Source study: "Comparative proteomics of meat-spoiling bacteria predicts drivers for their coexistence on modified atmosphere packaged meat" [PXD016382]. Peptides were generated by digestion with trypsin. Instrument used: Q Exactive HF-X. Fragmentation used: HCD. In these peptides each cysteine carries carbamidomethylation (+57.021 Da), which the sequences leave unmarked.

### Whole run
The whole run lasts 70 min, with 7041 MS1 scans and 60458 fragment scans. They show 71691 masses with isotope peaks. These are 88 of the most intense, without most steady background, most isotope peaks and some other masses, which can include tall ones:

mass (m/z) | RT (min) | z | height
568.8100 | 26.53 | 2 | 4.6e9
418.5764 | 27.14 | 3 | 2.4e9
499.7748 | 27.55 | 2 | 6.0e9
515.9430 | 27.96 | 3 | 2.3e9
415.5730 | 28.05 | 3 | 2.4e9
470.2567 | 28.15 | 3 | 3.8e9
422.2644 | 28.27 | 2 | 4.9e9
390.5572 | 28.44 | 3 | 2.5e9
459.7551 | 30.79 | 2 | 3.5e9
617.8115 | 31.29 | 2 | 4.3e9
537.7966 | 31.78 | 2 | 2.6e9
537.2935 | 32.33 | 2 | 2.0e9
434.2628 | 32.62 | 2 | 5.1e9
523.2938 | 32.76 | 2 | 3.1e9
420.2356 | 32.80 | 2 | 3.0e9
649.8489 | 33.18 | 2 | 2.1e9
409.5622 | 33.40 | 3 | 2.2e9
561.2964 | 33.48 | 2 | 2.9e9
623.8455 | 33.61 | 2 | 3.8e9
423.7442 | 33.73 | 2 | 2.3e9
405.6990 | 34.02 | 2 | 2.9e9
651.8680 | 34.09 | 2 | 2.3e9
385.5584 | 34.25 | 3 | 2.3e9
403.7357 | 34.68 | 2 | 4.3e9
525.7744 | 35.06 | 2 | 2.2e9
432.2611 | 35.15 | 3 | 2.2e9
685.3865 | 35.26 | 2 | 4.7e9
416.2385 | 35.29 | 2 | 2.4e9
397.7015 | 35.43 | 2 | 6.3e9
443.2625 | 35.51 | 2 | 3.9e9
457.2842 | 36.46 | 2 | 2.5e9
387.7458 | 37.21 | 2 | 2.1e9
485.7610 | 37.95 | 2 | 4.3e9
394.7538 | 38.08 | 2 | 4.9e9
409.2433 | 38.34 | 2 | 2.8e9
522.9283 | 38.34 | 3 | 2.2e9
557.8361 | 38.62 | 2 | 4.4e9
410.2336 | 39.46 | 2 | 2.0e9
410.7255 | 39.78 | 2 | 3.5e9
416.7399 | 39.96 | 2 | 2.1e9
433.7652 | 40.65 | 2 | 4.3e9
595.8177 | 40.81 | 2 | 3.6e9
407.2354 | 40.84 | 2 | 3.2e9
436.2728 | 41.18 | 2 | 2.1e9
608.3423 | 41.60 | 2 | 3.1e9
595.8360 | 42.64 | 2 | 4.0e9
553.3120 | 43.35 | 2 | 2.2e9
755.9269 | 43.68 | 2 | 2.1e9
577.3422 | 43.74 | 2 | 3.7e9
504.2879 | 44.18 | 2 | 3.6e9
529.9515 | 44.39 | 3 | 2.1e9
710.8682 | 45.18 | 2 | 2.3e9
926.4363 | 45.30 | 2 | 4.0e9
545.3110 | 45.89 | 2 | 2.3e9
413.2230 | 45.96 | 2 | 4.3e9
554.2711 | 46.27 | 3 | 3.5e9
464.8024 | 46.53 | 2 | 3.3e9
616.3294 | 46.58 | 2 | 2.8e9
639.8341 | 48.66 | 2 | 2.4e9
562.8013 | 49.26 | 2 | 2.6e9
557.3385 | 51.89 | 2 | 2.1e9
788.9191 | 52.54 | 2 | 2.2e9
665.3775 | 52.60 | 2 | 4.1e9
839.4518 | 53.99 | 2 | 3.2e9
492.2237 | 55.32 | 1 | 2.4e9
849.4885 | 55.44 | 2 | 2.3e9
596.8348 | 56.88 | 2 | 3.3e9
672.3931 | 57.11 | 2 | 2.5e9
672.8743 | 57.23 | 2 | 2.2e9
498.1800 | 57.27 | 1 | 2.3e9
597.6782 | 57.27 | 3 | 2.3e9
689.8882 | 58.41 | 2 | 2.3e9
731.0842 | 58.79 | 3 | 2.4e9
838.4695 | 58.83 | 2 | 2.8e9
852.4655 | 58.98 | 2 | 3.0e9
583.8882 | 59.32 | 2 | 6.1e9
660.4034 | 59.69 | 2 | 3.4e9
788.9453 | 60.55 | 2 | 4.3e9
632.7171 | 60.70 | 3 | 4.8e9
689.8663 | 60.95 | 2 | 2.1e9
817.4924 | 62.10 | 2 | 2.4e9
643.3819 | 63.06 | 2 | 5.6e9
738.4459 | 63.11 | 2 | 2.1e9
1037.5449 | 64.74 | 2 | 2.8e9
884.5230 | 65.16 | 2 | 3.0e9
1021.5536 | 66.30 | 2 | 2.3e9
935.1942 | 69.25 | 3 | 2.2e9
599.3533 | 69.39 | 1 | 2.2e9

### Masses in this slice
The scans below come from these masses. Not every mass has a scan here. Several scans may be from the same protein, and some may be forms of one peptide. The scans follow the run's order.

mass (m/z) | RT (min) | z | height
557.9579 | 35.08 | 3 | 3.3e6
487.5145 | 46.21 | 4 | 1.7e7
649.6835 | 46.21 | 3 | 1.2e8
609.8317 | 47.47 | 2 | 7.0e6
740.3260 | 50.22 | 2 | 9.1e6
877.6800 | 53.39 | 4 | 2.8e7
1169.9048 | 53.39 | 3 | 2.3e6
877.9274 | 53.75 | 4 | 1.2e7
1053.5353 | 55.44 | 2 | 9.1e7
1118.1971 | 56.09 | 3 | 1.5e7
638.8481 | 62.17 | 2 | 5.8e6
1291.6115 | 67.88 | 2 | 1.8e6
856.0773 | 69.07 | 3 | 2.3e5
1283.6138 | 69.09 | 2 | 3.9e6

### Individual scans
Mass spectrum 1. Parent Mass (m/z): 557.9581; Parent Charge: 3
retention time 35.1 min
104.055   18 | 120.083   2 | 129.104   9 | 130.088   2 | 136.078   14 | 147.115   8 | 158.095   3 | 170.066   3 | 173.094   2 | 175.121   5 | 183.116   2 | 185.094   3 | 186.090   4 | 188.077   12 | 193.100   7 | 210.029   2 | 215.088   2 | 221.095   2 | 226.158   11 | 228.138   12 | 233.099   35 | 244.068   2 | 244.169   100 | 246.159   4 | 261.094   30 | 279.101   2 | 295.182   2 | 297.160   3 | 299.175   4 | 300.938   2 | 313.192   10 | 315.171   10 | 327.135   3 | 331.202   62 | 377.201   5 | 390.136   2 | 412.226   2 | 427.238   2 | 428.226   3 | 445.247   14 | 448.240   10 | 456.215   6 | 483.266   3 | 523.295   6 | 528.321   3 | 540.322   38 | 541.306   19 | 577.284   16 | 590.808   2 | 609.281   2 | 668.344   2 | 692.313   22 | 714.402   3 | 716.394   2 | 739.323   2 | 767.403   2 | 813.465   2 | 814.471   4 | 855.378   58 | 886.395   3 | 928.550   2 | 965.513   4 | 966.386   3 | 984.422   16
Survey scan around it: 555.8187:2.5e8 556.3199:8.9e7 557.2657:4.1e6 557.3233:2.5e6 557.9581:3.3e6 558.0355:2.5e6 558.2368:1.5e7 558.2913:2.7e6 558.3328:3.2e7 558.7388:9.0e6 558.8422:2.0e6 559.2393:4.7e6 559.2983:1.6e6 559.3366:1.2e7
Candidate peptides:
- GYTAVTNPTVN[Deamidated]SYKR [55%]
Peak annotations: 136.078 -> imm. Y; 158.095 -> y1-NH3; 175.121 -> y1; 193.100 -> a2; 221.095 -> b2; 483.266 -> y8^2; 590.808 -> y10^2; 668.344 -> y5; 965.513 -> y8

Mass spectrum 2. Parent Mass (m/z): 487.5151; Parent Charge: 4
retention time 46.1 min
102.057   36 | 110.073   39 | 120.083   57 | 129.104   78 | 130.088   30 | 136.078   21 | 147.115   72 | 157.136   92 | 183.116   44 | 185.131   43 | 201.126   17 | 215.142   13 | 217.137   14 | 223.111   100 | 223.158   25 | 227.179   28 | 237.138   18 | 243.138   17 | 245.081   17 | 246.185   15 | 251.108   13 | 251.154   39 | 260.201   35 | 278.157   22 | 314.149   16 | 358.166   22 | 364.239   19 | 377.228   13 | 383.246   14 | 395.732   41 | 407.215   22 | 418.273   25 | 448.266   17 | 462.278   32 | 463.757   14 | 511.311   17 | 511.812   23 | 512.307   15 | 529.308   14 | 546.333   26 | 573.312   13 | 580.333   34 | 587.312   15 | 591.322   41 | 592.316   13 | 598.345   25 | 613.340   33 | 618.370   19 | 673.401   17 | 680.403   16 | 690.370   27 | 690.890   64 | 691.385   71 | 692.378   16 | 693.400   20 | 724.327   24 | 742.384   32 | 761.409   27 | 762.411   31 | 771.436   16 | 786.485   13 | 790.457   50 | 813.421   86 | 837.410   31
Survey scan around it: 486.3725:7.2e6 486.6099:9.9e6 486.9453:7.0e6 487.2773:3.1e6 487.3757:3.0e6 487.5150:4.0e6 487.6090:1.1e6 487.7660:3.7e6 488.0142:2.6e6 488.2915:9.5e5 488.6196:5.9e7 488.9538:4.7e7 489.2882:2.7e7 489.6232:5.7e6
Candidate peptides:
- SYTKEDLLAIAETEHVK [99%]
Peak annotations: 102.057 -> imm. E; 110.073 -> imm. H; 129.104 -> y1-H2O; 130.088 -> y1-NH3; 136.078 -> imm. Y; 147.115 -> y1; 223.111 -> a2; 246.185 -> y2; 251.108 -> b2; 358.166 -> EDL internal; 383.246 -> y3; 407.215 -> y7^2; 463.757 -> y8^2; 613.340 -> y5; 724.327 -> b6; 742.384 -> y6; 813.421 -> y7; 837.410 -> b7

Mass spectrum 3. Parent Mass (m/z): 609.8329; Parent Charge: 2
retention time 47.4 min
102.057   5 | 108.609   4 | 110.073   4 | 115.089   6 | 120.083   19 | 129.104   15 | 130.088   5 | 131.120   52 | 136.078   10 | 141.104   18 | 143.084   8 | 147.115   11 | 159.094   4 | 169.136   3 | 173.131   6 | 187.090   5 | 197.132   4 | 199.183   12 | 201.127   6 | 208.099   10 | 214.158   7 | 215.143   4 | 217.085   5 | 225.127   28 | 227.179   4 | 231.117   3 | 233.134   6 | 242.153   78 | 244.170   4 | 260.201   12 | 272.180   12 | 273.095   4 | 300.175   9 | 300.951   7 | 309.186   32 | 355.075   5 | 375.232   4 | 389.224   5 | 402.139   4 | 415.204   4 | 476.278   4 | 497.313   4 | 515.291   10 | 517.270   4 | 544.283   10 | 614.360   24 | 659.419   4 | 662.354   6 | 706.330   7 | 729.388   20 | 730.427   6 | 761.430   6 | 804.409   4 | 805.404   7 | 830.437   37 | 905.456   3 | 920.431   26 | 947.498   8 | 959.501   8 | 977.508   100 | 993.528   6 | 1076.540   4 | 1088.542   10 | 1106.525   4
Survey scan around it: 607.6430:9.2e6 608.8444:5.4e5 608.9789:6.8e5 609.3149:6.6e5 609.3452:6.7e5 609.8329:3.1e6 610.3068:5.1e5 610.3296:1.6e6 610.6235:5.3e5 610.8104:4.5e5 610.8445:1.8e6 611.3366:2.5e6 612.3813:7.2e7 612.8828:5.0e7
Candidate peptides:
- LQFTDVN[Ammonia-loss]GTIK [70%]
Peak annotations: 120.083 -> imm. F; 129.104 -> y1-H2O; 130.088 -> y1-NH3; 147.115 -> y1; 197.132 -> TI-H2O internal; 214.158 -> a2; 215.143 -> TI internal; 217.085 -> TD internal; 225.127 -> b2-NH3; 242.153 -> b2; 260.201 -> y2; 389.224 -> b3; 515.291 -> y5; 544.283 -> y10-H2O^2; 614.360 -> y6; 729.388 -> y7; 830.437 -> y8; 959.501 -> y9-H2O; 977.508 -> y9; 1088.542 -> y10-NH3

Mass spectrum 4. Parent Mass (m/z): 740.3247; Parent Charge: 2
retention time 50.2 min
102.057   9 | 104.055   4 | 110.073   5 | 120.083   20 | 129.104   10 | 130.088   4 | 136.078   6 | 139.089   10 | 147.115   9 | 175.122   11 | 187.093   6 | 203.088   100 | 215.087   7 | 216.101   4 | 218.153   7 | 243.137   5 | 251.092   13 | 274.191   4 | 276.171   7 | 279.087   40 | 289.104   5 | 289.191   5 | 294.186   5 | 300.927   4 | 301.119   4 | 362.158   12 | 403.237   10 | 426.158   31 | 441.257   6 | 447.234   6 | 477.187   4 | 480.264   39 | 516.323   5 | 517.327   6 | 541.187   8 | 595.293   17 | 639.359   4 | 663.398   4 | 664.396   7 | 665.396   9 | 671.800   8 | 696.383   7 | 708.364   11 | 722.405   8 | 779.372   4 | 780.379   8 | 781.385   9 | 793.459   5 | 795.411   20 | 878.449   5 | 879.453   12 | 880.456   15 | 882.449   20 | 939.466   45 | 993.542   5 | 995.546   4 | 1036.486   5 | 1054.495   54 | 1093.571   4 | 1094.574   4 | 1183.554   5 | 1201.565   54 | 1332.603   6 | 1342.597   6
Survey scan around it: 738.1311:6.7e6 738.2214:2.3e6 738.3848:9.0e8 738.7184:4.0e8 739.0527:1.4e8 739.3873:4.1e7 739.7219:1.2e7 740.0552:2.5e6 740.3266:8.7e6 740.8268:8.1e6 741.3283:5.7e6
Candidate peptides:
- M[Oxidation]MFDGSSIDGFTR [80%]
- MM[Oxidation]FDGSSIDGFTR [20%]
The peaks do not settle the modification site.
Peak annotations (best match): 104.055 -> imm. M; 120.083 -> imm. F; 175.122 -> y1; 215.087 -> b2-CH4SO; 251.092 -> a2; 276.171 -> y2; 279.087 -> b2; 362.158 -> b3-CH4SO; 426.158 -> b3; 477.187 -> b4-CH4SO; 480.264 -> y4; 541.187 -> b4; 595.293 -> y5; 795.411 -> y7; 882.449 -> y8; 939.466 -> y9; 1036.486 -> y10-H2O; 1054.495 -> y10; 1183.554 -> y11-H2O; 1201.565 -> y11; 1332.603 -> y12

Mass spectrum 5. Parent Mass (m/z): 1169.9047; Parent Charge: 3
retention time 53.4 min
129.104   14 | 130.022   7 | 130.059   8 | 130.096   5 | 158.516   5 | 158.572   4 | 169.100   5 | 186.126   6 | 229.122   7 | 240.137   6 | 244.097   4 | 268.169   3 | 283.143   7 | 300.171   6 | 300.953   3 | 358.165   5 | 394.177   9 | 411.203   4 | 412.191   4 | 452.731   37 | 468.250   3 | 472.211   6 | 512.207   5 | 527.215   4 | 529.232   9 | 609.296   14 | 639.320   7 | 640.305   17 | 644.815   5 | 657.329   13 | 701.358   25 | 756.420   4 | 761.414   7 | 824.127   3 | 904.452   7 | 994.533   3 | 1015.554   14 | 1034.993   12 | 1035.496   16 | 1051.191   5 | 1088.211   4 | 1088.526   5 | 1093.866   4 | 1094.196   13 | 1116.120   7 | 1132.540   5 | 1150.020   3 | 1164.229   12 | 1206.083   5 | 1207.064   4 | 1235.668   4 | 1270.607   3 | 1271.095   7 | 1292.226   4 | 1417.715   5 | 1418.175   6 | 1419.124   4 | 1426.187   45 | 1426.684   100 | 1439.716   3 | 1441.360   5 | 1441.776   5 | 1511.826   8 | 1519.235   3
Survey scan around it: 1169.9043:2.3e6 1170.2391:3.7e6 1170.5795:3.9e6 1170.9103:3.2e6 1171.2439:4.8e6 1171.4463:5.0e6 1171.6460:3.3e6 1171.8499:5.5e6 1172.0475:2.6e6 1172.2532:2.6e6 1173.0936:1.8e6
Candidate peptides:
- LDENGKPTLELNDNAGYFDLAPTDLGENCRR [90%]
Peak annotations: 229.122 -> b2; 300.171 -> NGK internal; 358.165 -> b3; 452.731 -> y7^2; 472.211 -> b4; 512.207 -> b5-NH3; 529.232 -> b5; 609.296 -> y10^2; 639.320 -> b6-H2O; 640.305 -> b6-NH3; 644.815 -> y11^2; 657.329 -> b6; 701.358 -> y12^2; 904.452 -> y7; 1034.993 -> y18^2; 1035.496 -> y18^2 13C; 1093.866 -> y29^3; 1094.196 -> y29^3 13C; 1164.229 -> prec-NH3^3; 1270.607 -> y11-H2O; 1426.187 -> y25^2; 1426.684 -> y25^2 13C; 1439.716 -> b13

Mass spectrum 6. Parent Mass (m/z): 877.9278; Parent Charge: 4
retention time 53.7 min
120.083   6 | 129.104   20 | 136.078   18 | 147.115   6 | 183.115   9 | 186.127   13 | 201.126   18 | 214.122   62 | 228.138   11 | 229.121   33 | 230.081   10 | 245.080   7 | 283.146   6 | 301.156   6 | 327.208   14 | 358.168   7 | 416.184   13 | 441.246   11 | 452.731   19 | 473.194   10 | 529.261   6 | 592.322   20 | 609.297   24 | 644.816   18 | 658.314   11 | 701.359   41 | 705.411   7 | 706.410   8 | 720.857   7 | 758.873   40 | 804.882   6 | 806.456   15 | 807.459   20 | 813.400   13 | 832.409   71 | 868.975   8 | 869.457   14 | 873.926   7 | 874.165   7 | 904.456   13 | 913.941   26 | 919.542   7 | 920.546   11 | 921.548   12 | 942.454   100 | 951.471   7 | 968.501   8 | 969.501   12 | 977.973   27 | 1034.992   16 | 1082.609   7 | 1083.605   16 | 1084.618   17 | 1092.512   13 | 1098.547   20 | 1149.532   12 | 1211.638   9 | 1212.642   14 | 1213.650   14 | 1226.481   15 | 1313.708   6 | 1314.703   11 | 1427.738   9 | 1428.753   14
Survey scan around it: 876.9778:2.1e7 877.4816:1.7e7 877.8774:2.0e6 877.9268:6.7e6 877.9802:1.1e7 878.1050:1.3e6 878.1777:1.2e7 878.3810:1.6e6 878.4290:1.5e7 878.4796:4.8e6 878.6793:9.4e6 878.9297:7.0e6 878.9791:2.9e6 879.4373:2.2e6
Relative to scan 5, this peptide measures about 0.99 Da heavier. Shared peaks include scan 5's b2, b3, y7, y7^2, y10^2, y11^2, y12^2 and y18^2. Moved by the same mass: scan 5's b4 to 473.194, b6 to 658.314.
Candidate peptides:
- LDEN[Deamidated]GKPTLELNDNAGYFDLAPTDLGENCRR [98%]
Peak annotations: 120.083 -> imm. F; 136.078 -> imm. Y; 186.127 -> GK internal; 201.126 -> a2; 228.138 -> LN internal; 229.121 -> b2; 230.081 -> ND internal; 245.080 -> DE internal; 301.156 -> N[Deamidated]GK internal; 327.208 -> KPT internal; 358.168 -> b3; 452.731 -> y7^2; 473.194 -> b4; 609.297 -> y10^2; 644.816 -> y11^2; 658.314 -> b6; 701.359 -> y12^2; 720.857 -> b13^2; 758.873 -> y13^2; 804.882 -> b15-NH3^2; 813.400 -> b15^2; 832.409 -> y14^2; 904.456 -> y7; 913.941 -> y15^2; 942.454 -> y16^2; 969.501 -> b9; 977.973 -> y17^2; 1034.992 -> y18^2; 1092.512 -> y19^2; 1098.547 -> b10; 1149.532 -> y20^2; 1211.638 -> b11

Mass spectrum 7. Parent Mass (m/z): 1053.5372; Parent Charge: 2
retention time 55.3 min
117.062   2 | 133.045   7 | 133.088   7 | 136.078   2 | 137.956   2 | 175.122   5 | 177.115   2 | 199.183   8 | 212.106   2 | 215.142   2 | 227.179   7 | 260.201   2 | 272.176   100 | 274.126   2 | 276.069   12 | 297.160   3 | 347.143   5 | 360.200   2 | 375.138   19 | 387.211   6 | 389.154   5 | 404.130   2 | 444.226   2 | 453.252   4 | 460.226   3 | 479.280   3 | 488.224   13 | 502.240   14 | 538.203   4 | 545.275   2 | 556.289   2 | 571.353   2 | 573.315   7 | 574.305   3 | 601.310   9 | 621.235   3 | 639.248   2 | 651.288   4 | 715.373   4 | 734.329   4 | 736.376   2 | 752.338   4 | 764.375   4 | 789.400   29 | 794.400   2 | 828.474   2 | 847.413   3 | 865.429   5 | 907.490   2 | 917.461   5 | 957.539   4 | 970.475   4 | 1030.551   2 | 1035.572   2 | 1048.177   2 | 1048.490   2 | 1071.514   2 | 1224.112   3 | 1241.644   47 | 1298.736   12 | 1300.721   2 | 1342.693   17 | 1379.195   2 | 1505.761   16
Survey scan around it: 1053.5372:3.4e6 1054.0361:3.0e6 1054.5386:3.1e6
Candidate peptides:
- LICDVYTPNLQPFTGDPR [99%]
Peak annotations: 133.045 -> imm. C(cam); 136.078 -> imm. Y; 175.122 -> y1; 199.183 -> a2; 212.106 -> PN internal; 227.179 -> b2; 272.176 -> y2; 274.126 -> IC internal; 276.069 -> CD internal; 375.138 -> CDV internal; 387.211 -> b3; 389.154 -> ICD internal; 444.226 -> y4; 453.252 -> PNLQ internal; 488.224 -> ICDV internal; 502.240 -> b4; 538.203 -> CDVY internal; 545.275 -> y5; 573.315 -> a5; 601.310 -> b5; 736.376 -> a6; 764.375 -> b6; 789.400 -> y7; 794.400 -> y14-NH3^2; 847.413 -> b7-H2O; 865.429 -> b7; 917.461 -> y8; 1030.551 -> y9; 1241.644 -> y11; 1342.693 -> y12; 1505.761 -> y13

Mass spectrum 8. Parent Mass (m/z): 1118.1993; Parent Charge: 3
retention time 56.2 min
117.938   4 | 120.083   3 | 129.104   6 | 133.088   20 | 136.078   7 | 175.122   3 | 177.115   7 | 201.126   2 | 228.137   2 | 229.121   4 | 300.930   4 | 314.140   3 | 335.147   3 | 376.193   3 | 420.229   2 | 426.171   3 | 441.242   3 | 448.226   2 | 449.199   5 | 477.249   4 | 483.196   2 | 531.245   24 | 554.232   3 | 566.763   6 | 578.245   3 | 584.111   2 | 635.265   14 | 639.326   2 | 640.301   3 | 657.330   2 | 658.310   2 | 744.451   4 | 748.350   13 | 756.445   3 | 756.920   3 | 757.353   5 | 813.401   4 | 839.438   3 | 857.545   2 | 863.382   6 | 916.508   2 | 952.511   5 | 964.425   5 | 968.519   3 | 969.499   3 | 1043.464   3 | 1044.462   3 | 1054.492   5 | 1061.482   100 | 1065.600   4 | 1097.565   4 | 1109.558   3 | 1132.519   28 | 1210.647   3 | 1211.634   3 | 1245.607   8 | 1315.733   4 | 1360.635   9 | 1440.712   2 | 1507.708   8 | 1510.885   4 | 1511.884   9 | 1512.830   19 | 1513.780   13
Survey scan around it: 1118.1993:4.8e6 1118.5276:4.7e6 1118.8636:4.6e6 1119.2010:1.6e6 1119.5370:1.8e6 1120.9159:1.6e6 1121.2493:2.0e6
Compared with scan 6, this peptide measures about 156.11 Da lighter. Recurring here: scan 6's b2 and b15^2. Moved by the same mass, divided by the ion's charge: that scan's y7 to 748.350 (y6 here), y10^2 to 531.245 (y9^2 here), y11^2 to 566.763 (y10^2 here).
Candidate peptides:
- LDENGKPTLELN[Deamidated]DNAGYFDLAPTDLGENCR [80%]
- LDENGKPTLELNDN[Deamidated]AGYFDLAPTDLGENCR [5%]
- LDEN[Deamidated]GKPTLELNDNAGYFDLAPTDLGENCR [5%]
The peaks do not settle the modification site.
Peak annotations (best match): 120.083 -> imm. F; 136.078 -> imm. Y; 175.122 -> y1; 201.126 -> a2; 229.121 -> b2; 314.140 -> PTD internal; 376.193 -> FDL internal; 426.171 -> YFD internal; 441.242 -> PTLE internal; 449.199 -> y3; 483.196 -> GYFD internal; 531.245 -> y9^2; 566.763 -> y10^2; 578.245 -> y4; 635.265 -> y5; 639.326 -> b6-H2O; 640.301 -> b6-NH3; 657.330 -> b6; 748.350 -> y6; 813.401 -> b15^2; 863.382 -> y7; 964.425 -> y8; 968.519 -> b9; 1043.464 -> y9-H2O; 1044.462 -> y9-NH3; 1054.492 -> b19^2; 1061.482 -> y9; 1097.565 -> b10; 1132.519 -> y10; 1210.647 -> b11; 1245.607 -> y11; 1360.635 -> y12; 1440.712 -> b13; 1507.708 -> y13

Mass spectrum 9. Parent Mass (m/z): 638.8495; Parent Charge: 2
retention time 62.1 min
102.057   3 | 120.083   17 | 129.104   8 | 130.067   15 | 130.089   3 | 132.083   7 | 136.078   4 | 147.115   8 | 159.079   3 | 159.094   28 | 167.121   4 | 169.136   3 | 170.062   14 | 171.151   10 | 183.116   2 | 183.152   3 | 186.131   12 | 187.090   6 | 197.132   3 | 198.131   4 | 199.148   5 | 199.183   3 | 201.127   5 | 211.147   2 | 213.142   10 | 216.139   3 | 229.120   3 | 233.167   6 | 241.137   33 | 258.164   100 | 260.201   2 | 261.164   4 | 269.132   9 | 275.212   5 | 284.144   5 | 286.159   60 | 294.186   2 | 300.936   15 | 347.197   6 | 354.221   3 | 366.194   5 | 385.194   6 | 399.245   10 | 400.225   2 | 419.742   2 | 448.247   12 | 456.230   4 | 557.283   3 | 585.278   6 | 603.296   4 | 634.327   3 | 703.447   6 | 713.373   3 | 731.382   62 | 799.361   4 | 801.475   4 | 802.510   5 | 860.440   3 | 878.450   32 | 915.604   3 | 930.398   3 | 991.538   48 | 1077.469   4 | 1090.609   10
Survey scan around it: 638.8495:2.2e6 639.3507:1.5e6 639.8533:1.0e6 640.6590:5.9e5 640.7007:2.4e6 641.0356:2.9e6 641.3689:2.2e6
Candidate peptides:
- WVIFPWTAEK [99%]
Peak annotations: 102.057 -> imm. E; 120.083 -> imm. F; 129.104 -> y1-H2O; 130.089 -> y1-NH3; 147.115 -> y1; 159.094 -> imm. W; 233.167 -> IF-CO internal; 258.164 -> a2; 261.164 -> IF internal; 284.144 -> PW internal; 286.159 -> b2; 347.197 -> y3; 366.194 -> y6^2; 385.194 -> PWT internal; 399.245 -> b3; 448.247 -> y4; 456.230 -> PWTA internal; 585.278 -> PWTAE internal; 634.327 -> y5; 713.373 -> y6-H2O; 731.382 -> y6; 860.440 -> y7-H2O; 878.450 -> y7; 991.538 -> y8; 1090.609 -> y9

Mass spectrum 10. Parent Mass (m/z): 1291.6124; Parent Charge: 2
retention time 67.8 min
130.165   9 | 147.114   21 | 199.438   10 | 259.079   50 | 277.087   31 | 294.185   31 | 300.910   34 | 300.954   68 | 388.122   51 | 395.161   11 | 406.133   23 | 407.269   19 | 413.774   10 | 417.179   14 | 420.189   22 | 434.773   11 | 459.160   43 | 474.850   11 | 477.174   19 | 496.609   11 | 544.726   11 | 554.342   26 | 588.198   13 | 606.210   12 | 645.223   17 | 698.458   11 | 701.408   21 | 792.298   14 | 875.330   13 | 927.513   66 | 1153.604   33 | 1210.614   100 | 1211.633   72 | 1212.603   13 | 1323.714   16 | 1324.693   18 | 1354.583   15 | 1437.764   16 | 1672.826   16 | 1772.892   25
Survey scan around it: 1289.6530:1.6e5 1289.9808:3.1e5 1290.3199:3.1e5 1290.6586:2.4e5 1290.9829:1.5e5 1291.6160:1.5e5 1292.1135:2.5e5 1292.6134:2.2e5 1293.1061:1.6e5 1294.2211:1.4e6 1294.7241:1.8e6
Candidate peptides:
- EM[Oxidation]EAEGFTSFNLGPEPEFFLFK [99%]
Peak annotations: 147.114 -> y1; 259.079 -> b2-H2O; 277.087 -> b2; 294.185 -> y2; 388.122 -> b3-H2O; 406.133 -> b3; 407.269 -> y3; 459.160 -> b4-H2O; 477.174 -> b4; 554.342 -> y4; 588.198 -> b5-H2O; 606.210 -> b5; 645.223 -> b6-H2O; 701.408 -> y5; 792.298 -> b7-H2O; 927.513 -> y7; 1153.604 -> y9; 1210.614 -> y10; 1323.714 -> y11; 1354.583 -> b12-H2O; 1437.764 -> y12; 1772.892 -> y15

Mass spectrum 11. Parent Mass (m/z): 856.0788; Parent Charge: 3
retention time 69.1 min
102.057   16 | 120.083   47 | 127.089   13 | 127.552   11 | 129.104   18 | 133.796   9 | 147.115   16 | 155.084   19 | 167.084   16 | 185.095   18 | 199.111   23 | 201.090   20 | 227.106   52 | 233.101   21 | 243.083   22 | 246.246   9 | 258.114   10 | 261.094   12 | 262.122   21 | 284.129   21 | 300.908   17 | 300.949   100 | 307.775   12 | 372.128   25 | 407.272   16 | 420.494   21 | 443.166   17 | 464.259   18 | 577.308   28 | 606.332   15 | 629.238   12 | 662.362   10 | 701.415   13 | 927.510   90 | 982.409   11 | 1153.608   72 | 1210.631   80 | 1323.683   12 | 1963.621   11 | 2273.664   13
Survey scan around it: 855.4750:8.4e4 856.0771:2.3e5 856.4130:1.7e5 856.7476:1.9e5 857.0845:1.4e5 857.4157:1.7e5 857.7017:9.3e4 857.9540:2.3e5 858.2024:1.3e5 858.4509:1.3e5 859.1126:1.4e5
Relative to scan 10, the neutral mass is about 16.00 Da lighter. The peaks in common include scan 10's y1, y3, y5, y7, y9 and y10. Shifted by that mass: that scan's b2 to 261.094.
Candidate peptides:
- EMEAEGFTSFNLGPEPEFFLFK [90%]
Peak annotations: 102.057 -> a1; 120.083 -> imm. F; 127.089 -> GP-CO internal; 129.104 -> y1-H2O; 147.115 -> y1; 155.084 -> GP internal; 199.111 -> PE-CO internal; 201.090 -> EA internal; 227.106 -> PE internal; 233.101 -> a2; 243.083 -> b2-H2O; 258.114 -> AEG internal; 261.094 -> b2; 262.122 -> FN internal; 284.129 -> GPE internal; 372.128 -> b3-H2O; 407.272 -> y3; 443.166 -> b4-H2O; 464.259 -> y7^2; 577.308 -> y9^2; 629.238 -> b6-H2O; 662.362 -> y11^2; 701.415 -> y5; 927.510 -> y7; 1153.608 -> y9; 1210.631 -> y10

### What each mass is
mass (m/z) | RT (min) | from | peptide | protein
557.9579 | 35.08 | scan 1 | GYTAVTNPTVN[Deamidated]SYKR (uncertain) | glnA, if the peptide is right
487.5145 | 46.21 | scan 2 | SYTKEDLLAIAETEHVK | glnA
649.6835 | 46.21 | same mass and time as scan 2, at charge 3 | SYTKEDLLAIAETEHVK | glnA
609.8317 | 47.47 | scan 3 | LQFTDVN[Ammonia-loss]GTIK (uncertain) | glnA, if the peptide is right
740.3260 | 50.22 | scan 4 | M[Oxidation]MFDGSSIDGFTR (site uncertain) | glnA
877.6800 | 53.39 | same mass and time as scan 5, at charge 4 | LDENGKPTLELNDNAGYFDLAPTDLGENCRR | glnA
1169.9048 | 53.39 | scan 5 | LDENGKPTLELNDNAGYFDLAPTDLGENCRR | glnA
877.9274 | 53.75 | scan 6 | LDEN[Deamidated]GKPTLELNDNAGYFDLAPTDLGENCRR | glnA
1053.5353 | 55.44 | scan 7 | LICDVYTPNLQPFTGDPR | glnA
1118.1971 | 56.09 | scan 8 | LDENGKPTLELN[Deamidated]DNAGYFDLAPTDLGENCR (site uncertain) | glnA
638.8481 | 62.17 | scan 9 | WVIFPWTAEK | glnA
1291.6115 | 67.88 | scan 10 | EM[Oxidation]EAEGFTSFNLGPEPEFFLFK | glnA
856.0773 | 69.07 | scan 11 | EMEAEGFTSFNLGPEPEFFLFK | glnA
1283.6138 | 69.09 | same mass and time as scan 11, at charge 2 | EMEAEGFTSFNLGPEPEFFLFK | glnA

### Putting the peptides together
- Scans 2, 4, 5, 6, 7, 8, 9, 10 and 11: 7 peptides of Glutamine synthetase (glnA, A0A1D2LWE1). These scans cover residues 2-18, 49-61, 76-85, 91-108 and 117-169 of its 443 residues. Scans 1 and 3 may belong here too.